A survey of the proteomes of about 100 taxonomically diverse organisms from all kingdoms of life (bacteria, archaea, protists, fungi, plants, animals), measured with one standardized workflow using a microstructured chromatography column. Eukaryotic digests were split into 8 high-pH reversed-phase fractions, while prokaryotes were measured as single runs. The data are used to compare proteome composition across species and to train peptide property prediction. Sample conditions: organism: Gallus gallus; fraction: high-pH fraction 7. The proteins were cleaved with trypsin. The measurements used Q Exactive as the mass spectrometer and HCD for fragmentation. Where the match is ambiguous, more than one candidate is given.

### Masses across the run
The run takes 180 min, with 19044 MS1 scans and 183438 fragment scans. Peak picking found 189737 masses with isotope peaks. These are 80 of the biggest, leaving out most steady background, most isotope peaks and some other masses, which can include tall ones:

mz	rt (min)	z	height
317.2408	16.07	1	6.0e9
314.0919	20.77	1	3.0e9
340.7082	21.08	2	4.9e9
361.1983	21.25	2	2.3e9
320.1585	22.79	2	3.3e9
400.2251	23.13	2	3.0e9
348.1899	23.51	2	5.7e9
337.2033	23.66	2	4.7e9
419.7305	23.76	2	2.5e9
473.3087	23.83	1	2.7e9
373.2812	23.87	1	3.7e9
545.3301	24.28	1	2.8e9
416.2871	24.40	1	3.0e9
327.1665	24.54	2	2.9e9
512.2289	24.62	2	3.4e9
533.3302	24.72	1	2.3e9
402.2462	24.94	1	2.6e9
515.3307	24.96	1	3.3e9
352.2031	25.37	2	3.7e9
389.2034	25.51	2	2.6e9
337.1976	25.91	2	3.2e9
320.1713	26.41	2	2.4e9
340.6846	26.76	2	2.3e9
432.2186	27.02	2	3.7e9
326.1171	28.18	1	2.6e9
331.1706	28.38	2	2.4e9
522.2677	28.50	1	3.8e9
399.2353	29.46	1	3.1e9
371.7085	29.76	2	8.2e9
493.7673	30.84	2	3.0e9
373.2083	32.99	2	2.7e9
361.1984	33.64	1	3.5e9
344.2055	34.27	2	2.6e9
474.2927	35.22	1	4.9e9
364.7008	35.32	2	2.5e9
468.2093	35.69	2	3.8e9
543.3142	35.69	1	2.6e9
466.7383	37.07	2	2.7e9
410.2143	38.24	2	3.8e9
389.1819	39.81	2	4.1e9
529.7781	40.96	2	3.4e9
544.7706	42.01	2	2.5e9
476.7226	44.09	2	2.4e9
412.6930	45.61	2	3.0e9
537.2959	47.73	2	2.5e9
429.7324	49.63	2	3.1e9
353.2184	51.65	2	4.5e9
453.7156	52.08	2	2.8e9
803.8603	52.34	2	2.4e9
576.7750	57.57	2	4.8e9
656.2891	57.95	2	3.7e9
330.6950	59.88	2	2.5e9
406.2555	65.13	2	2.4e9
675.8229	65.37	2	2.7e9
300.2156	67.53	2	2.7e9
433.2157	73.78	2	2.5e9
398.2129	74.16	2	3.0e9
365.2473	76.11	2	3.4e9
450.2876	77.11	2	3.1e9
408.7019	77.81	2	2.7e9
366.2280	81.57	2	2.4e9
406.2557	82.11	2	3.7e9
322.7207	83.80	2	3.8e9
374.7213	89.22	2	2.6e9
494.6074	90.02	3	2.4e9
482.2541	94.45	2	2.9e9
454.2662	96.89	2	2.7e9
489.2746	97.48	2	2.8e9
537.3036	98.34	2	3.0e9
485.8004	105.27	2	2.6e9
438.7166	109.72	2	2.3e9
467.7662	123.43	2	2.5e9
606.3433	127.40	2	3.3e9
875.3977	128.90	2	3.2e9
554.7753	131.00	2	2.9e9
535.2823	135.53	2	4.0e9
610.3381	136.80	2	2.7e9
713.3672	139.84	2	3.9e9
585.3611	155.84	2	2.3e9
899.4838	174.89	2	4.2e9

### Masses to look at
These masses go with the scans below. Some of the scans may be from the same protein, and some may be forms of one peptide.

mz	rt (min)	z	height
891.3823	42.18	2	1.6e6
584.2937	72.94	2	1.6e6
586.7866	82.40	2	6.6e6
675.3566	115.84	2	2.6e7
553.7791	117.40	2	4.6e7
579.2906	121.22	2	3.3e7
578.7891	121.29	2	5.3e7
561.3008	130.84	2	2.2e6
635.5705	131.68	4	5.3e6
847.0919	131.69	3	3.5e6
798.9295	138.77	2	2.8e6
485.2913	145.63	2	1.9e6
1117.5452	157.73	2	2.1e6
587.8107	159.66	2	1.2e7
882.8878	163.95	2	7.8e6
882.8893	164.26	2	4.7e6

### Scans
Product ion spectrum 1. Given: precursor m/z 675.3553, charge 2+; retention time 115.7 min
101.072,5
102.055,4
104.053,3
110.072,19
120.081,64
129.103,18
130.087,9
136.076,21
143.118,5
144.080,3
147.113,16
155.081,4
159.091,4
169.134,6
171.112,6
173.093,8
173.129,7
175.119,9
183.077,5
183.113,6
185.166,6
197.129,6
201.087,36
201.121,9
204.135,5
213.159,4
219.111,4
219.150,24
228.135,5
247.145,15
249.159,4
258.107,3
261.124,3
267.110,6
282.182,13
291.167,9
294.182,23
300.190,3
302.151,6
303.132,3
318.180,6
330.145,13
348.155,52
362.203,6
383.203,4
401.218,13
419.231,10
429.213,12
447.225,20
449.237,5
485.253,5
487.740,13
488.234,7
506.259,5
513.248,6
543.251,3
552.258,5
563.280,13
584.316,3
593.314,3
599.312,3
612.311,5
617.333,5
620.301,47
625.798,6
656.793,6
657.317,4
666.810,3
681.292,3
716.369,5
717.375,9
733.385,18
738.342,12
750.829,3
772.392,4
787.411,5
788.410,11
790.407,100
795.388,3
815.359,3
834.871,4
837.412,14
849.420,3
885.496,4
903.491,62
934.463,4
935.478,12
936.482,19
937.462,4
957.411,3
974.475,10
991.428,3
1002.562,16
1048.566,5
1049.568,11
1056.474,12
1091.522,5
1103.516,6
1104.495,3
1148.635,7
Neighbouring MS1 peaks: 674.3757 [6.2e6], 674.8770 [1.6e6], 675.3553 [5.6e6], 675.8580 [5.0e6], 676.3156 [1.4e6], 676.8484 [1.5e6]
Suggested sequence: EAFVIGLGGGSASGK
How sure: secure
From: Uridine-cytidine kinase (UCKL1, A0A8V1A018)
Interpreted peaks: 147.113 y1, 204.135 y2, 291.167 y3, 362.203 y4, 449.237 y5, 506.259 y6, 563.280 y7, 620.301 y8, 733.385 y9, 790.407 y10, 903.491 y11, 1002.562 y12, 201.087 b2, 348.155 b3, 447.225 b4, 617.333 b6, 129.103 y1-H2O, 130.087 y1-NH3, 772.392 y10-H2O, 183.077 b2-H2O, 330.145 b3-H2O, 429.213 b4-H2O, 102.055 a1, 173.093 a2, 419.231 a4, 143.118 internal-IG-CO, 171.112 internal-IG, 185.166 internal-VI-CO, 213.159 internal-VI, 219.111 internal-AF, 219.150 internal-FV-CO, 228.135 internal-GLG, 247.145 internal-FV, 303.132 internal-GSAS, 318.180 internal-AFV, 120.081 Imm-F

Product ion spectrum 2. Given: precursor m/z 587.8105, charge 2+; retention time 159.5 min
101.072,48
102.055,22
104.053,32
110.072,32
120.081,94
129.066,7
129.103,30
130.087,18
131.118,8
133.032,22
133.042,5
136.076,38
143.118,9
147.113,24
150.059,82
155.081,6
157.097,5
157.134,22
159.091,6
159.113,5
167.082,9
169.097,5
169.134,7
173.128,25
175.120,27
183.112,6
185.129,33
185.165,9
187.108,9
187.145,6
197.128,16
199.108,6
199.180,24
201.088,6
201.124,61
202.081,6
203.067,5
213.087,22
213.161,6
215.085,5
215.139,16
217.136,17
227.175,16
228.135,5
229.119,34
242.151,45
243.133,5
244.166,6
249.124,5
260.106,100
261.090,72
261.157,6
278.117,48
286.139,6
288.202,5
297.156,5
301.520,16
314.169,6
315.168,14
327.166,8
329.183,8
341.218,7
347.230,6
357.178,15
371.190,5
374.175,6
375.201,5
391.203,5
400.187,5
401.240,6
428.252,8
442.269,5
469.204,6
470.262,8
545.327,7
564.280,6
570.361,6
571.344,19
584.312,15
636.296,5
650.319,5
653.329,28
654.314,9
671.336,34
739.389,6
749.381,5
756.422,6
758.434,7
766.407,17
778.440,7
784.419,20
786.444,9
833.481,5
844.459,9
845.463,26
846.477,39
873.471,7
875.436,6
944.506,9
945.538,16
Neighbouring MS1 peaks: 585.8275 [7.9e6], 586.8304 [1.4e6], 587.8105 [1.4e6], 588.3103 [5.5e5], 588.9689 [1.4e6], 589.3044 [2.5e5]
Suggested sequence: IAEGVNSLLQM
How sure: secure
From: Replication factor C subunit 2 (RFC2, P53033)
Interpreted peaks: 150.059 y1, 278.117 y2, 391.203 y3, 185.129 b2, 314.169 b3, 371.190 b4, 470.262 b5, 584.312 b6, 671.336 b7, 784.419 b8, 260.106 y2-H2O, 261.090 y2-NH3, 374.175 y3-NH3, 653.329 b7-H2O, 654.314 b7-NH3, 766.407 b8-H2O, 157.134 a2, 442.269 a5, 756.422 a8, 286.139 internal-EGV, 297.156 internal-NSL-H2O, 315.168 internal-NSL, 357.178 internal-AEGV, 428.252 internal-NSLL, 101.072 Imm-Q, 102.055 Imm-E, 104.053 Imm-M

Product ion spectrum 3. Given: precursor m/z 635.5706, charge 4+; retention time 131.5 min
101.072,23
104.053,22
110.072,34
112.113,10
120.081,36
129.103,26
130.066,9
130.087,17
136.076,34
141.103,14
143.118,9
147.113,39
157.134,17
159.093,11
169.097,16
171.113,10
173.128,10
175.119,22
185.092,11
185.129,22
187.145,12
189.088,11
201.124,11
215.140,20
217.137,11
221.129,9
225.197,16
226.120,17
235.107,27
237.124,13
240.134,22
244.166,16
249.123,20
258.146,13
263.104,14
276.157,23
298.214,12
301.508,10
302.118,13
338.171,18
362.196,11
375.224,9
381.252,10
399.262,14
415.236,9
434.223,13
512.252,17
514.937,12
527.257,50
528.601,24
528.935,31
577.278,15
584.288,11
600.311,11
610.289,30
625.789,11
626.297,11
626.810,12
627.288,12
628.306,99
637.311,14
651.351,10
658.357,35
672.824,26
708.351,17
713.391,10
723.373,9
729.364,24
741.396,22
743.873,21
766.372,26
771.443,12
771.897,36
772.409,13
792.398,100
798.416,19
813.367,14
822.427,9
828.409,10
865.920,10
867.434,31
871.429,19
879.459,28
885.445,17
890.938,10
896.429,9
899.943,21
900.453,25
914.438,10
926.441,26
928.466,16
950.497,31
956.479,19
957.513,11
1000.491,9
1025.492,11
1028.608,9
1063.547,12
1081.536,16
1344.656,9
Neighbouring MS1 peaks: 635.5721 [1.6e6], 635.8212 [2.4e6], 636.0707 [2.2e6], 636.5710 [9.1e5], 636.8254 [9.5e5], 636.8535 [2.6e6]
Suggested sequence: RGPTDTLGSAPAASGHYELPWVEK
How sure: secure
From: Replication factor C subunit 2 (RFC2, P53033)
Interpreted peaks: 147.113 y1, 276.157 y2, 375.224 y3, 658.357 y5, 771.443 y6, 1063.547 y8, 1344.656 y11, 672.824 y11++, 708.351 y12++, 743.873 y13++, 792.398 y14++, 528.601 y14+++, 871.429 y16++, 899.943 y17++, 527.257 b5, 628.306 b6, 741.396 b7, 798.416 b8, 885.445 b9, 956.479 b10, 129.103 y1-H2O, 130.087 y1-NH3, 258.146 y2-H2O, 130.066 y2-NH3++, 890.938 y17-H2O++, 610.289 b6-H2O, 723.373 b7-H2O, 362.196 b7-H2O++, 867.434 b9-H2O, 434.223 b9-H2O++, 600.311 a6, 713.391 a7, 141.103 internal-AP-CO, 143.118 internal-LG-CO, 169.097 internal-AP, 171.113 internal-LG, 187.145 internal-TL-CO, 215.140 internal-TL, 240.134 internal-APA, 512.252 internal-PWVE, 110.072 Imm-H, 136.076 Imm-Y, 159.093 Imm-W, 528.935 y14+++ M+1

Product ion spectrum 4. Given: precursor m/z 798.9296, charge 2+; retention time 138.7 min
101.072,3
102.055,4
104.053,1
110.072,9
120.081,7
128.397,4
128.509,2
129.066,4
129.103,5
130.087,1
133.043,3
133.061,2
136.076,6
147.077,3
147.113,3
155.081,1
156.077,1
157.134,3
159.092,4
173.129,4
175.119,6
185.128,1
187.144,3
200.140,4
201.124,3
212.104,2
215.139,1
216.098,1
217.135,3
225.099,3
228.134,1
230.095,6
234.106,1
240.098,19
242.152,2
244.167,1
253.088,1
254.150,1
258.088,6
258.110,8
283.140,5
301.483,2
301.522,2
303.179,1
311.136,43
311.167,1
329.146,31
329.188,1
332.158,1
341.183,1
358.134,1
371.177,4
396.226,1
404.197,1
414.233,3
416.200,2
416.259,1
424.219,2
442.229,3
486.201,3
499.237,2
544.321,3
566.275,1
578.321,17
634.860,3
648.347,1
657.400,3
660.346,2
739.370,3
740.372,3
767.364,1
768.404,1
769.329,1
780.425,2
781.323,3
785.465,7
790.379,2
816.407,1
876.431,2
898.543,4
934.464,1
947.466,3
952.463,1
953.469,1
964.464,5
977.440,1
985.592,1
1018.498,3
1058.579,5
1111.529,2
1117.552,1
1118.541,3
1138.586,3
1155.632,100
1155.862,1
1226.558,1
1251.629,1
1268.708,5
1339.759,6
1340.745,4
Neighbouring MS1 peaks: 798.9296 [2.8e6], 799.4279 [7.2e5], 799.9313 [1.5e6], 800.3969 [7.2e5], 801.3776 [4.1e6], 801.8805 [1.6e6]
Suggested sequence: EQALPC[Carbamidomethyl]IQIQLQR
How sure: secure
From: Glucose-6-phosphate isomerase (GARRE1, A0A8D0VXZ0, Sus scrofa)
Interpreted peaks: 175.119 y1, 303.179 y2, 416.259 y3, 544.321 y4, 657.400 y5, 785.465 y6, 898.543 y7, 1058.579 y8, 1155.632 y9, 578.321 y9++, 1268.708 y10, 634.860 y10++, 1339.759 y11, 258.110 b2, 329.146 b3, 442.229 b4, 1138.586 y9-NH3, 240.098 b2-H2O, 311.136 b3-H2O, 424.219 b4-H2O, 102.055 a1, 414.233 a4, 157.134 internal-AL-CO, 185.128 internal-AL, 242.152 internal-IQ, 371.177 internal-LPC[Carbamidomethyl], 499.237 internal-PC[Carbamidomethyl]IQ, 740.372 internal-PC[Carbamidomethyl]IQIQ, 101.072 Imm-Q, 133.043 Imm-C(cam)

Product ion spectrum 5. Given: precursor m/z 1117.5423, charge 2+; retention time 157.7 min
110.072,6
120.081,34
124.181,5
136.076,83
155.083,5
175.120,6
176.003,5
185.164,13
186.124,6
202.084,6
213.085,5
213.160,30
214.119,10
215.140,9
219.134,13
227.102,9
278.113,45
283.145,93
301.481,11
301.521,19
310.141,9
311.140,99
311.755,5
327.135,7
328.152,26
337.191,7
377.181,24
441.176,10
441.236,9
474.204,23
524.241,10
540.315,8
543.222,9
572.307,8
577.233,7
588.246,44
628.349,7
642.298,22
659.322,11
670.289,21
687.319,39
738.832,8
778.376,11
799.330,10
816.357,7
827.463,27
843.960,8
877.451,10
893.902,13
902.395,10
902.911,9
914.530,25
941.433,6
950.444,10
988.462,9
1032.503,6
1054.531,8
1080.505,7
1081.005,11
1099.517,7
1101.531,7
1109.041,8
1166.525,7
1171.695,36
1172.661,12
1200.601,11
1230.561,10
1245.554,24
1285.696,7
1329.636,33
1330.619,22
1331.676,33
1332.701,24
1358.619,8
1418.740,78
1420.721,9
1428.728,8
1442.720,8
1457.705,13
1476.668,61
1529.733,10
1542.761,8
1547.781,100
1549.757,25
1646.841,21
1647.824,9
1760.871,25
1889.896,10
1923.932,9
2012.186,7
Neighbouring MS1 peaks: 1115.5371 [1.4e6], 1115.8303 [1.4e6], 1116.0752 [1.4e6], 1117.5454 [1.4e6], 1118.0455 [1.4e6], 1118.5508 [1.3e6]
Suggested sequence: FYYNVESC[Carbamidomethyl]GSLRPETIVLS
How sure: secure
From: DNA-directed RNA polymerase II subunit RPB3 (POLR2C, Q3T0Q3, Bos taurus)
Interpreted peaks: 219.134 y2, 914.530 y8, 1331.676 y12, 1418.740 y13, 1547.781 y14, 1646.841 y15, 1760.871 y16, 1923.932 y17, 311.140 b2, 474.204 b3, 588.246 b4, 687.319 b5, 816.357 b6, 1476.668 b12, 738.832 b12++, 902.395 b15++, 1529.733 y14-H2O, 670.289 b5-NH3, 799.330 b6-NH3, 893.902 b15-NH3++, 950.444 b16-NH3++, 283.145 a2, 659.322 a5, 1109.041 p-NH3++, 185.164 internal-IV-CO, 186.124 internal-NV-CO, 213.160 internal-IV, 214.119 internal-NV, 215.140 internal-TI, 227.102 internal-PE, 278.113 internal-YN, 310.141 internal-PET-H2O, 327.135 internal-YY, 328.152 internal-PET, 377.181 internal-YNV, 441.176 internal-YYN, 441.236 internal-PETI, 120.081 Imm-F, 136.076 Imm-Y

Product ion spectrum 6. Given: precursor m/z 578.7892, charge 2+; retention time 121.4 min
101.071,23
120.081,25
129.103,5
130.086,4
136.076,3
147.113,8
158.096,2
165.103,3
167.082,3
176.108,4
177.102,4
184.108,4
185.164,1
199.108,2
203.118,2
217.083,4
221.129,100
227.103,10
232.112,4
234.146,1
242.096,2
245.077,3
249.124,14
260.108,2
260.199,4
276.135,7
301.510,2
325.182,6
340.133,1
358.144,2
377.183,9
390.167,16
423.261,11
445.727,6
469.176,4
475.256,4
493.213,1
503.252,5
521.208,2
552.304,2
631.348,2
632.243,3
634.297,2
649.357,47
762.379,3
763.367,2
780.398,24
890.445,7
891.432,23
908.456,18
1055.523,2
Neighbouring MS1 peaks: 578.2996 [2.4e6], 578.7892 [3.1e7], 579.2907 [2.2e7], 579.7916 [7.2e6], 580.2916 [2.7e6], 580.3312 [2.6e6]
Suggested sequence: TFQMPEYLK
How sure: secure
From: Replication factor C subunit 2 (RFC2, P53033)
Interpreted peaks: 147.113 y1, 260.199 y2, 423.261 y3, 552.304 y4, 649.357 y5, 325.182 y5++, 780.398 y6, 908.456 y7, 1055.523 y8, 249.124 b2, 377.183 b3, 129.103 y1-H2O, 130.086 y1-NH3, 631.348 y5-H2O, 763.367 y6-NH3, 890.445 y7-H2O, 891.432 y7-NH3, 445.727 y7-H2O++, 221.129 a2, 199.108 internal-PE-CO, 227.103 internal-PE, 232.112 internal-QM-CO, 260.108 internal-QM, 276.135 internal-FQ, 340.133 internal-MPE-H2O, 358.144 internal-MPE, 390.167 internal-PEY, 503.252 internal-PEYL, 521.208 internal-MPEY, 101.071 Imm-Q, 120.081 Imm-F, 136.076 Imm-Y

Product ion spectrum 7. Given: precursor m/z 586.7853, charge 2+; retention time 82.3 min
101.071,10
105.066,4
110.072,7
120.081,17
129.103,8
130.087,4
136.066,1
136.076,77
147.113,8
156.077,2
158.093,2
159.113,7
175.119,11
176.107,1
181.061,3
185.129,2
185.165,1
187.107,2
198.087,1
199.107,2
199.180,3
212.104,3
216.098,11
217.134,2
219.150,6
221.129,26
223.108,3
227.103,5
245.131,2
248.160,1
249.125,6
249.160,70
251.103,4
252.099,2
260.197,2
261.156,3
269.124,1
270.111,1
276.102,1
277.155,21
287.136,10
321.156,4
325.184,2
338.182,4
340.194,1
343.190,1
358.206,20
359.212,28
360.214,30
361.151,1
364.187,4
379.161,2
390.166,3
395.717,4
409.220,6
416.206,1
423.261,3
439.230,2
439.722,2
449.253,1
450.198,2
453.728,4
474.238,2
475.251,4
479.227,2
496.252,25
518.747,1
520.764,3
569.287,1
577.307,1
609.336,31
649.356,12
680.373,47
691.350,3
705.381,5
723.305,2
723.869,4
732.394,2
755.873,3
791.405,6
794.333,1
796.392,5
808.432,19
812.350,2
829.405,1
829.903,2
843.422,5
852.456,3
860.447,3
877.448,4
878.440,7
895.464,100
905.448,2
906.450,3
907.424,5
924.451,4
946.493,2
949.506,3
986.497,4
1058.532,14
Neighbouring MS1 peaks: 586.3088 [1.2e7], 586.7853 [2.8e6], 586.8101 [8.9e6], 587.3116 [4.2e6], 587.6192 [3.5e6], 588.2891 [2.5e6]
Against scan 6, the neutral mass is about 15.99 Da heavier. Shared peaks include that scan's b2, y1, y2, y3, y5 and y5++. Moved by the same mass: that scan's y6 to 796.392, y7 to 924.451.
Suggested sequence: TFQM[Oxidation]PEYLK
How sure: secure
From: Replication factor C subunit 2 (RFC2, P53033)
Interpreted peaks: 147.113 y1, 260.197 y2, 423.261 y3, 649.356 y5, 325.184 y5++, 796.392 y6, 924.451 y7, 249.125 b2, 129.103 y1-H2O, 130.087 y1-NH3, 732.394 y6-CH4SO, 860.447 y7-CH4SO, 907.424 y7-NH3, 453.728 y7-H2O++, 221.129 a2, 390.166 internal-PEY, 101.071 Imm-Q, 120.081 Imm-F, 136.076 Imm-Y
Probably mixed in: LYSQALSAYR, 2+, precursor 586.31. Ions: 175.119 y1, 277.155 b2, 338.182 y2, 364.187 b3, 409.220 y3, 496.252 y4, 609.336 y5, 680.373 y6, 808.432 y7, 895.464 y8, 1058.532 y9

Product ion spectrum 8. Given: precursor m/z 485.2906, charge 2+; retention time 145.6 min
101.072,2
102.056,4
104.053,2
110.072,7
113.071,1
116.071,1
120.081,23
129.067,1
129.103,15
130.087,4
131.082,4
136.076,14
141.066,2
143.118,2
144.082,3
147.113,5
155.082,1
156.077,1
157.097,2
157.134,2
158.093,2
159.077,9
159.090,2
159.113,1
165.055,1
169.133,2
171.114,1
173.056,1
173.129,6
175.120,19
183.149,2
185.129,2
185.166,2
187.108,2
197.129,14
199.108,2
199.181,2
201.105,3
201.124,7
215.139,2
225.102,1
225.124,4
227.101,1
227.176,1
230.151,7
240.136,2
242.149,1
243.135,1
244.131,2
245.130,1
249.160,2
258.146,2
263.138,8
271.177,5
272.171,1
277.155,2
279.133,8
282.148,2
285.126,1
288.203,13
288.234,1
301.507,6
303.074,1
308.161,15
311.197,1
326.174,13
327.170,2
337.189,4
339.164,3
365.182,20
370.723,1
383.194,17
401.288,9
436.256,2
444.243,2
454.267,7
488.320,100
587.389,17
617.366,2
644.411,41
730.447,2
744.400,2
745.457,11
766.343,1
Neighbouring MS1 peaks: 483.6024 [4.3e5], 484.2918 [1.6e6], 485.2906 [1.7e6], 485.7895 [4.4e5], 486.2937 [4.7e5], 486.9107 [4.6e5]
Suggested sequence: [Gln->pyro-Glu]-QITGVSILR
How sure: secure
From: Uridine-cytidine kinase (UCKL1, A0A8V1A018)
Interpreted peaks: 175.120 y1, 288.203 y2, 401.288 y3, 488.320 y4, 587.389 y5, 644.411 y6, 745.457 y7, 225.124 b2, 326.174 b3, 383.194 b4, 158.093 y1-NH3, 271.177 y2-NH3, 308.161 b3-H2O, 365.182 b4-H2O, 197.129 a2, 129.103 internal-GV-CO, 131.082 internal-TG-CO, 141.066 internal-TG-H2O, 157.097 internal-GV, 159.077 internal-TG, 159.113 internal-VS-CO, 173.129 internal-SI-CO, 187.108 internal-VS, 199.181 internal-IL-CO, 201.124 internal-SI, 215.139 internal-IT, 227.176 internal-IL, 240.136 internal-TGV-H2O, 244.131 internal-GVS, 258.146 internal-TGV, 101.072 Imm-Q

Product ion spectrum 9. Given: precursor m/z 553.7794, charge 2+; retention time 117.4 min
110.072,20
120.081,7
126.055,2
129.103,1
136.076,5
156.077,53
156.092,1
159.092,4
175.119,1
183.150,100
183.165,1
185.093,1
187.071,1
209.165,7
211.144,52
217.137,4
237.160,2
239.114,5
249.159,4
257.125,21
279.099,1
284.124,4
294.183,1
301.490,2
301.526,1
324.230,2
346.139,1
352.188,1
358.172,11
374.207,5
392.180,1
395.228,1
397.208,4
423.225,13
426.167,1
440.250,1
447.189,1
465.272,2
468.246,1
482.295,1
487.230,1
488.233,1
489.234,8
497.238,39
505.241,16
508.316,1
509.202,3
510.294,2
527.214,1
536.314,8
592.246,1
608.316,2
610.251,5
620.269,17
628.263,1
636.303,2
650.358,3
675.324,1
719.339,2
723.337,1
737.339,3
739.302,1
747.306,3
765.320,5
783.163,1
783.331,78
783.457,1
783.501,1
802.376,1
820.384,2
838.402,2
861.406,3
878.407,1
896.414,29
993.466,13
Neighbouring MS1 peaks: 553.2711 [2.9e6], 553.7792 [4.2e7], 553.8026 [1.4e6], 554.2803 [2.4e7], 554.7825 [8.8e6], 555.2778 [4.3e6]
Suggested sequence: IPIYDFTTH
How sure: secure
From: Uridine-cytidine kinase (UCKL1, A0A8V1A018)
Interpreted peaks: 156.077 y1, 257.125 y2, 358.172 y3, 505.241 y4, 620.269 y5, 783.331 y6, 896.414 y7, 993.466 y8, 497.238 y8++, 211.144 b2, 324.230 b3, 239.114 y2-H2O, 487.230 y4-H2O, 765.320 y6-H2O, 878.407 y7-H2O, 488.233 y8-H2O++, 183.150 a2, 279.099 internal-YD, 374.207 internal-PIY, 392.180 internal-IYD, 426.167 internal-YDF, 489.234 internal-PIYD, 527.214 internal-YDFT, 636.303 internal-PIYDF, 110.072 Imm-H, 120.081 Imm-F, 136.076 Imm-Y

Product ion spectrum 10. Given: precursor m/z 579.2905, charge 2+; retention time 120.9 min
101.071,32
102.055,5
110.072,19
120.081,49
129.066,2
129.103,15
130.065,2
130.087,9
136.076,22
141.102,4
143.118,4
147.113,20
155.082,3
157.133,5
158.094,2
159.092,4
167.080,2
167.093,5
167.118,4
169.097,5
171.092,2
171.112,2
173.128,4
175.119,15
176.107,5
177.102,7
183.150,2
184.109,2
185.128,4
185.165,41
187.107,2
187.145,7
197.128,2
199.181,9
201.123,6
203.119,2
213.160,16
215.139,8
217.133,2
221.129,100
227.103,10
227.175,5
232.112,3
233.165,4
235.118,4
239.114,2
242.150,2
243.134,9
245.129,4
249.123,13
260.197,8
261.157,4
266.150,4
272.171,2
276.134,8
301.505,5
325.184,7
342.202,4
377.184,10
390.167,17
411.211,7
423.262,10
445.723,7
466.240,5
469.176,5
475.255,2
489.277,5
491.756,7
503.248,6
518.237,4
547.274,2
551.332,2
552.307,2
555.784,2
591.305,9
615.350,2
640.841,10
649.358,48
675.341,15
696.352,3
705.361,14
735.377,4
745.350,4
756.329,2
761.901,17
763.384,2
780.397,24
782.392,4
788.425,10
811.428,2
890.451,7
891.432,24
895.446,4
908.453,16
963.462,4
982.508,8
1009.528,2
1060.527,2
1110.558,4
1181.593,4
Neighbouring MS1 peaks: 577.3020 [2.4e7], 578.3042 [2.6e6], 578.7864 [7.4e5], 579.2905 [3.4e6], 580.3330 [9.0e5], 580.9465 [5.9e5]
Suggested sequence: TFQMPEYLK as its M+1 isotope
How sure: secure
From: Replication factor C subunit 2 (RFC2, P53033)
Interpreted peaks: 147.113 y1, 260.197 y2, 423.262 y3, 552.307 y4, 649.358 y5, 325.184 y5++, 780.397 y6, 908.453 y7, 249.123 b2, 377.184 b3, 129.103 y1-H2O, 130.087 y1-NH3, 890.451 y7-H2O, 891.432 y7-NH3, 445.723 y7-H2O++, 221.129 a2, 227.103 internal-PE, 276.134 internal-FQ, 390.167 internal-PEY, 503.248 internal-PEYL, 101.071 Imm-Q, 102.055 Imm-E, 120.081 Imm-F, 136.076 Imm-Y

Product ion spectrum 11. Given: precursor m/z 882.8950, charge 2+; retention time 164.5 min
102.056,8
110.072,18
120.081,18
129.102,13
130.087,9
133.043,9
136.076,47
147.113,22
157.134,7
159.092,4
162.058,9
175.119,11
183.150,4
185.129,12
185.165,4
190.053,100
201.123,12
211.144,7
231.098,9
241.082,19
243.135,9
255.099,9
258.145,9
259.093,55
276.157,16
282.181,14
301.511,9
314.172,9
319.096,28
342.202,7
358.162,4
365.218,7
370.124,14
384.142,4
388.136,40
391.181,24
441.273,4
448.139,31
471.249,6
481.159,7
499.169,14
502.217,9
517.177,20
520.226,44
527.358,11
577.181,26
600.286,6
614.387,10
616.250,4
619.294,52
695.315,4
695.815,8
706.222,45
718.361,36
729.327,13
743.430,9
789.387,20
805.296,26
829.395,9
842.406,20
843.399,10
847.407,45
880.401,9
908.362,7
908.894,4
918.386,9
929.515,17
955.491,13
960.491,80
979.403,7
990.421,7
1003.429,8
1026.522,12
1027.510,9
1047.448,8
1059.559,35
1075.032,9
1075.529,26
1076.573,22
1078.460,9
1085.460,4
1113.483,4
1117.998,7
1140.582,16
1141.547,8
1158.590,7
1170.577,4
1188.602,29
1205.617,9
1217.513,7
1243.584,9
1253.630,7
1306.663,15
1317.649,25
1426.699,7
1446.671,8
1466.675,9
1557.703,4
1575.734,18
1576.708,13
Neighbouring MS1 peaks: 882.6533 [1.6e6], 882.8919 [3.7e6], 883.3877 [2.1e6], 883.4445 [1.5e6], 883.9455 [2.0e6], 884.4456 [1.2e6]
Suggested sequence: [Acetyl]-M[Oxidation]EEEEVLEVVEDEK
How sure: probable
From: Replication factor C subunit 2 (RFC2, P53033)
Interpreted peaks: 147.113 y1, 276.157 y2, 391.181 y3, 520.226 y4, 619.294 y5, 718.361 y6, 847.407 y7, 960.491 y8, 1059.559 y9, 1188.602 y10, 1317.649 y11, 1446.671 y12, 1575.734 y13, 190.053 b1, 319.096 b2, 448.139 b3, 577.181 b4, 706.222 b5, 805.296 b6, 918.386 b7, 129.102 y1-H2O, 130.087 y1-NH3, 258.145 y2-H2O, 502.217 y4-H2O, 829.395 y7-H2O, 1170.577 y10-H2O, 1557.703 y13-H2O, 255.099 b2-CH4SO, 384.142 b3-CH4SO, 162.058 a1, 231.098 internal-EE-CO, 241.082 internal-EE-H2O, 243.135 internal-LE, 259.093 internal-EE, 342.202 internal-EVL, 358.162 internal-EEV, 370.124 internal-EEE-H2O, 388.136 internal-EEE, 441.273 internal-VLEV, 471.249 internal-EEVL, 517.177 internal-EEEE, 102.056 Imm-E
Probably mixed in: LSVC[Carbamidomethyl]TEFWESPAVIK, 2+, precursor 883.44. Ions: 201.123 b2, 527.358 y5, 614.387 y6, 743.430 y7, 929.515 y8, 1076.573 y9, 1205.617 y10, 1306.663 y11

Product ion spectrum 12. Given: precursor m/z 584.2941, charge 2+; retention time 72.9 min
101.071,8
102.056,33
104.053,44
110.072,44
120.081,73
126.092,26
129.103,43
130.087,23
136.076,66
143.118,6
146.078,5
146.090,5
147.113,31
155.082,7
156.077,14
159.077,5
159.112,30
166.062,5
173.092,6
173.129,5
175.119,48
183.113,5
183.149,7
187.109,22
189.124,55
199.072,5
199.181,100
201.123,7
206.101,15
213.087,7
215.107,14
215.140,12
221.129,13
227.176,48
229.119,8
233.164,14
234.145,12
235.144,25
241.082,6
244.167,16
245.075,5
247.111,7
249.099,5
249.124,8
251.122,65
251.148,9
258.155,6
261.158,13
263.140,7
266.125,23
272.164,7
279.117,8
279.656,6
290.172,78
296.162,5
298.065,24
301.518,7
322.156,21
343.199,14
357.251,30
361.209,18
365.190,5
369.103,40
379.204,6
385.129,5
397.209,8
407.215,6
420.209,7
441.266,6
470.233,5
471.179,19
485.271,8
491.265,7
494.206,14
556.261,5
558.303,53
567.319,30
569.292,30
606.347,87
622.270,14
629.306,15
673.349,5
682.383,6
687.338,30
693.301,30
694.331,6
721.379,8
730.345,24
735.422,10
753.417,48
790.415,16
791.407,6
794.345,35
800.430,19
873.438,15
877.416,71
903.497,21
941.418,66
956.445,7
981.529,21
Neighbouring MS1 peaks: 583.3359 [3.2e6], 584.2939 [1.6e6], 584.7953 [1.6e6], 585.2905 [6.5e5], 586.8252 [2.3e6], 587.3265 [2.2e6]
Suggested sequence: IIFTAQGDM[Oxidation]R
How sure: secure
From: Replication factor C subunit 2 (RFC2, P53033)
Interpreted peaks: 175.119 y1, 322.156 y2, 494.206 y4, 622.270 y5, 693.301 y6, 794.345 y7, 941.418 y8, 227.176 b2, 258.155 y2-CH4SO, 629.306 y6-CH4SO, 877.416 y8-CH4SO, 199.181 a2, 101.071 Imm-Q, 104.053 Imm-M, 120.081 Imm-F

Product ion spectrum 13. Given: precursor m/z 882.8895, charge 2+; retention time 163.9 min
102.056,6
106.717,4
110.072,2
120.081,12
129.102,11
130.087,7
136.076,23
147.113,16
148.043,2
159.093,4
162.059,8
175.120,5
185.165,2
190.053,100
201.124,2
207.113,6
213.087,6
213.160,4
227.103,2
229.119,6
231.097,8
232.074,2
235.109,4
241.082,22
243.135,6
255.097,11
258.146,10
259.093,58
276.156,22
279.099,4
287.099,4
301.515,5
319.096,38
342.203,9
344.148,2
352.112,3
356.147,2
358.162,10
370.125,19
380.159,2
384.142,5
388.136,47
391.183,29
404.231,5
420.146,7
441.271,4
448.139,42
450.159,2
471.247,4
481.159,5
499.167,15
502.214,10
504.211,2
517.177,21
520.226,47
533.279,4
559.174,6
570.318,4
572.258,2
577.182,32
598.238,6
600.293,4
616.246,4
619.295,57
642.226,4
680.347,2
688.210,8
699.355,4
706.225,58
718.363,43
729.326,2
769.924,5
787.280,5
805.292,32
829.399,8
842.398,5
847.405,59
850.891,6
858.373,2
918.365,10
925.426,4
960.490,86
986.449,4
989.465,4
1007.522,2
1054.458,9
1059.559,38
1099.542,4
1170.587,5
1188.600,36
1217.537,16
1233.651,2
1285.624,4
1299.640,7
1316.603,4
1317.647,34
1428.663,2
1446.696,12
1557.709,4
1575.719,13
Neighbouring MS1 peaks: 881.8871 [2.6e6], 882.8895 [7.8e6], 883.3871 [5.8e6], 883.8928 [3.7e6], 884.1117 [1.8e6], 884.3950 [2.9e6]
Same precursor as scan 11. Shared peaks include scan 11's y6, y7, y8, y9, y10, y11, y12 and y13.
Suggested sequence: [Acetyl]-M[Oxidation]EEEEVLEVVEDEK
How sure: secure
From: Replication factor C subunit 2 (RFC2, P53033)
Interpreted peaks: 147.113 y1, 276.156 y2, 391.183 y3, 520.226 y4, 619.295 y5, 718.363 y6, 847.405 y7, 960.490 y8, 1059.559 y9, 1188.600 y10, 1317.647 y11, 1446.696 y12, 1575.719 y13, 190.053 b1, 319.096 b2, 448.139 b3, 577.182 b4, 706.225 b5, 805.292 b6, 129.102 y1-H2O, 130.087 y1-NH3, 258.146 y2-H2O, 502.214 y4-H2O, 829.399 y7-H2O, 1170.587 y10-H2O, 1299.640 y11-H2O, 1557.709 y13-H2O, 255.097 b2-CH4SO, 384.142 b3-CH4SO, 559.174 b4-H2O, 642.226 b5-CH4SO, 688.210 b5-H2O, 787.280 b6-H2O, 162.059 a1, 420.146 a3, 850.891 p-CH4SO++, 185.165 internal-VL-CO, 201.124 internal-EV-CO, 213.160 internal-VL, 229.119 internal-EV, 231.097 internal-EE-CO, 241.082 internal-EE-H2O, 243.135 internal-LE, 259.093 internal-EE, 342.203 internal-EVL, 344.148 internal-VED, 358.162 internal-EEV, 370.125 internal-EEE-H2O, 388.136 internal-EEE, 441.271 internal-VLEV, 471.247 internal-EEVL, 517.177 internal-EEEE, 102.056 Imm-E
Probably mixed in: YDGNVYENMFEWAK, 2+, precursor 883.38. Ions: 279.099 b2, 404.231 y3, 450.159 b4, 925.426 y7, 1217.537 y9, 1316.603 y10

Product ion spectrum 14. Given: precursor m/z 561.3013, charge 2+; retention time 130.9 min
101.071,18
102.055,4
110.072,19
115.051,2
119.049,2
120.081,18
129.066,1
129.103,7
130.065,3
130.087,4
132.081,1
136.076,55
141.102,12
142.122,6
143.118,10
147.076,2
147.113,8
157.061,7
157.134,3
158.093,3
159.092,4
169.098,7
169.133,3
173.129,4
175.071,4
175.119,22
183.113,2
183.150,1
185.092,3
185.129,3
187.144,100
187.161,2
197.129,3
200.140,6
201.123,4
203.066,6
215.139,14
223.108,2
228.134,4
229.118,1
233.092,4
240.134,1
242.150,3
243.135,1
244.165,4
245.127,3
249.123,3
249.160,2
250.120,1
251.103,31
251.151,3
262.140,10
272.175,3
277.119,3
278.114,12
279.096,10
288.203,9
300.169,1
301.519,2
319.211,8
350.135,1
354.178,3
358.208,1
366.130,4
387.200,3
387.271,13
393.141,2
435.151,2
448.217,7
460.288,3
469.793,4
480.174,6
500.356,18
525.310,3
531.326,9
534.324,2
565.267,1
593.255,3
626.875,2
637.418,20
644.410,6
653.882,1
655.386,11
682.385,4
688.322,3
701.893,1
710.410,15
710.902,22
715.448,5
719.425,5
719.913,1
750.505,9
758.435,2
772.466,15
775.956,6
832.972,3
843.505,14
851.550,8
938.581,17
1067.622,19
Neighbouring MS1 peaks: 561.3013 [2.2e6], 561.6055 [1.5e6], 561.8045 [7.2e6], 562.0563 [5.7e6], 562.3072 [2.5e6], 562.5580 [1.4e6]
Suggested sequence: DYAGALAALTR
How sure: probable
From: Coagulation factor VIII associated 3 (F8A3, A0A8V0Z3P7)
Interpreted peaks: 175.119 y1, 460.288 y4, 531.326 y5, 644.410 y6, 715.448 y7, 772.466 y8, 843.505 y9, 279.096 b2, 350.135 b3, 158.093 y1-NH3, 251.103 a2, 242.150 internal-GAL, 136.076 Imm-Y

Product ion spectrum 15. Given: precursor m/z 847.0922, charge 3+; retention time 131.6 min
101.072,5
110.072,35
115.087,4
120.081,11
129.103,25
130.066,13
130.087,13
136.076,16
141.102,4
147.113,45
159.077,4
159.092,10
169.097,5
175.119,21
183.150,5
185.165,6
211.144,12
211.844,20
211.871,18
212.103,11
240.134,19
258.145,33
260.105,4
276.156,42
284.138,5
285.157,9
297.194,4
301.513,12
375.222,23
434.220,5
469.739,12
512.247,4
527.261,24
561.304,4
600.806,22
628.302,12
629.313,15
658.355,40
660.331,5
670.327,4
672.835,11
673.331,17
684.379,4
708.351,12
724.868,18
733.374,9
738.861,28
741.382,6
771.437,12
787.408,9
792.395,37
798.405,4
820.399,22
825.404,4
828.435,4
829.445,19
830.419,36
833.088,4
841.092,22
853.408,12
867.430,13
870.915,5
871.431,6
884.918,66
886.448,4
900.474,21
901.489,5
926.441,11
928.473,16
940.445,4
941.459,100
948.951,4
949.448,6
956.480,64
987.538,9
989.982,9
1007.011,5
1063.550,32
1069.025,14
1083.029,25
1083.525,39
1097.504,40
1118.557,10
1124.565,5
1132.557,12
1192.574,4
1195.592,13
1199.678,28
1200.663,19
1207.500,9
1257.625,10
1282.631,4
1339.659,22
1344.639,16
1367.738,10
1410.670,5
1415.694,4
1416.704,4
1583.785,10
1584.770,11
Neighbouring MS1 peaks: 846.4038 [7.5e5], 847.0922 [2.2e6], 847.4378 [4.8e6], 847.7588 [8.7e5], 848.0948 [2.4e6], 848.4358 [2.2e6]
Same neutral mass as scan 3, at another charge and at about the same time. Recurring here: that scan's y5, y6, y8, y11, y11++, y12++, y14++ and y16++.
Suggested sequence: RGPTDTLGSAPAASGHYELPWVEK
How sure: secure
From: Replication factor C subunit 2 (RFC2, P53033)
Interpreted peaks: 147.113 y1, 276.156 y2, 375.222 y3, 561.304 y4, 658.355 y5, 771.437 y6, 900.474 y7, 1063.550 y8, 600.806 y9++, 1257.625 y10, 629.313 y10++, 1344.639 y11, 672.835 y11++, 1415.694 y12, 708.351 y12++, 1583.785 y14, 792.395 y14++, 871.431 y16++, 1007.011 y19++, 527.261 b5, 628.302 b6, 741.382 b7, 798.405 b8, 956.480 b10, 1124.565 b12, 1195.592 b13, 1282.631 b14, 1339.659 b15, 670.327 b15++, 738.861 b16++, 820.399 b17++, 884.918 b18++, 941.459 b19++, 989.982 b20++, 1083.029 b21++, 1132.557 b22++, 129.103 y1-H2O, 130.087 y1-NH3, 258.145 y2-H2O, 130.066 y2-NH3++, 867.430 b9-H2O, 434.220 b9-H2O++, 469.739 b10-H2O++, 841.092 p-H2O+++, 141.102 internal-AP-CO, 159.077 internal-SA, 169.097 internal-AP, 183.150 internal-LP-CO, 211.144 internal-LP, 240.134 internal-APA, 284.138 internal-PW, 512.247 internal-PWVE, 110.072 Imm-H, 136.076 Imm-Y, 159.092 Imm-W, 673.331 y11++ M+1, 1083.525 b21++ M+1, 1416.704 y12 M+1

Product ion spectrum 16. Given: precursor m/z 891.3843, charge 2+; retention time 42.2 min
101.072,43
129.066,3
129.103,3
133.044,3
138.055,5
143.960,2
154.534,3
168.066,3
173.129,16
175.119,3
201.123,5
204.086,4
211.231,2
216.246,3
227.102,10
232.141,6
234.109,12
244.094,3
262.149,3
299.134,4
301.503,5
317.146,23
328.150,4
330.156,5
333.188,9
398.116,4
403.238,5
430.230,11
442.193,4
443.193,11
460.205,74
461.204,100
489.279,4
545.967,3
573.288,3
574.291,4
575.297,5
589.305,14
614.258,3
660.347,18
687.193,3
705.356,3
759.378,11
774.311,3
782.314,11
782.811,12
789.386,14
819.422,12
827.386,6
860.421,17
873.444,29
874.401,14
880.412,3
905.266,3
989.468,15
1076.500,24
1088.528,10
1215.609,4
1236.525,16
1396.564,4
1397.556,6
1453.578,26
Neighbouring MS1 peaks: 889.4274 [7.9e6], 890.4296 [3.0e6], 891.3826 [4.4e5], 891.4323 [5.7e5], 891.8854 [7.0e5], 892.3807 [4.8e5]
Suggested sequence: SLQGC[Carbamidomethyl]C[Carbamidomethyl]SEAEAQQTGR
How sure: secure
From: Glucose-6-phosphate isomerase (GARRE1, A0A8D0VXZ0, Sus scrofa)
Interpreted peaks: 175.119 y1, 232.141 y2, 333.188 y3, 589.305 y5, 660.347 y6, 789.386 y7, 860.421 y8, 989.468 y9, 1076.500 y10, 1236.525 y11, 1396.564 y12, 1453.578 y13, 201.123 b2, 782.314 y14-H2O++, 782.811 y14-NH3++, 173.129 a2, 101.072 Imm-Q, 133.044 Imm-C(cam), 1397.556 y12 M+1

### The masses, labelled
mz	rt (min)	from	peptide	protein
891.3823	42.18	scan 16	SLQGC[Carbamidomethyl]C[Carbamidomethyl]SEAEAQQTGR	GARRE1
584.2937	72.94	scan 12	IIFTAQGDM[Oxidation]R	RFC2
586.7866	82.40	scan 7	TFQM[Oxidation]PEYLK	RFC2
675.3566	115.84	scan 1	EAFVIGLGGGSASGK	UCKL1
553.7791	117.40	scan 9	IPIYDFTTH	UCKL1
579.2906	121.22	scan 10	TFQMPEYLK as its M+1 isotope	RFC2
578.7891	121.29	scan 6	TFQMPEYLK	RFC2
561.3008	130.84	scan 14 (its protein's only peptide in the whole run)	DYAGALAALTR	F8A3 (rests on one peptide)
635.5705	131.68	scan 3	RGPTDTLGSAPAASGHYELPWVEK	RFC2
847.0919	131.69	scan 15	RGPTDTLGSAPAASGHYELPWVEK	RFC2
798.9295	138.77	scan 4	EQALPC[Carbamidomethyl]IQIQLQR	GARRE1
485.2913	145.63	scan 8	[Gln->pyro-Glu]-QITGVSILR	UCKL1
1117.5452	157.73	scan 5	FYYNVESC[Carbamidomethyl]GSLRPETIVLS	POLR2C
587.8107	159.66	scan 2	IAEGVNSLLQM	RFC2
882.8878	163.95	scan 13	[Acetyl]-M[Oxidation]EEEEVLEVVEDEK	RFC2
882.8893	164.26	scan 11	[Acetyl]-M[Oxidation]EEEEVLEVVEDEK	RFC2

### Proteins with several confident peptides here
- Scans 1, 8 and 9: 3 peptides of Uridine-cytidine kinase (UCKL1, A0A8V1A018). These scans cover residues 83-97, 166-174 and 380-388 of its 534 residues.
- Scans 2, 3, 6, 7, 10, 11, 12, 13 and 15: 5 peptides of Replication factor C subunit 2 (RFC2, P53033). These scans cover residues 1-14, 23-46, 226-235, 310-318 and 332-342 of its 359 residues.
- Scans 4 and 16: 2 peptides of Glucose-6-phosphate isomerase (GARRE1, A0A8D0VXZ0, Sus scrofa). These scans cover residues 316-331 and 501-513 of its 1539 residues.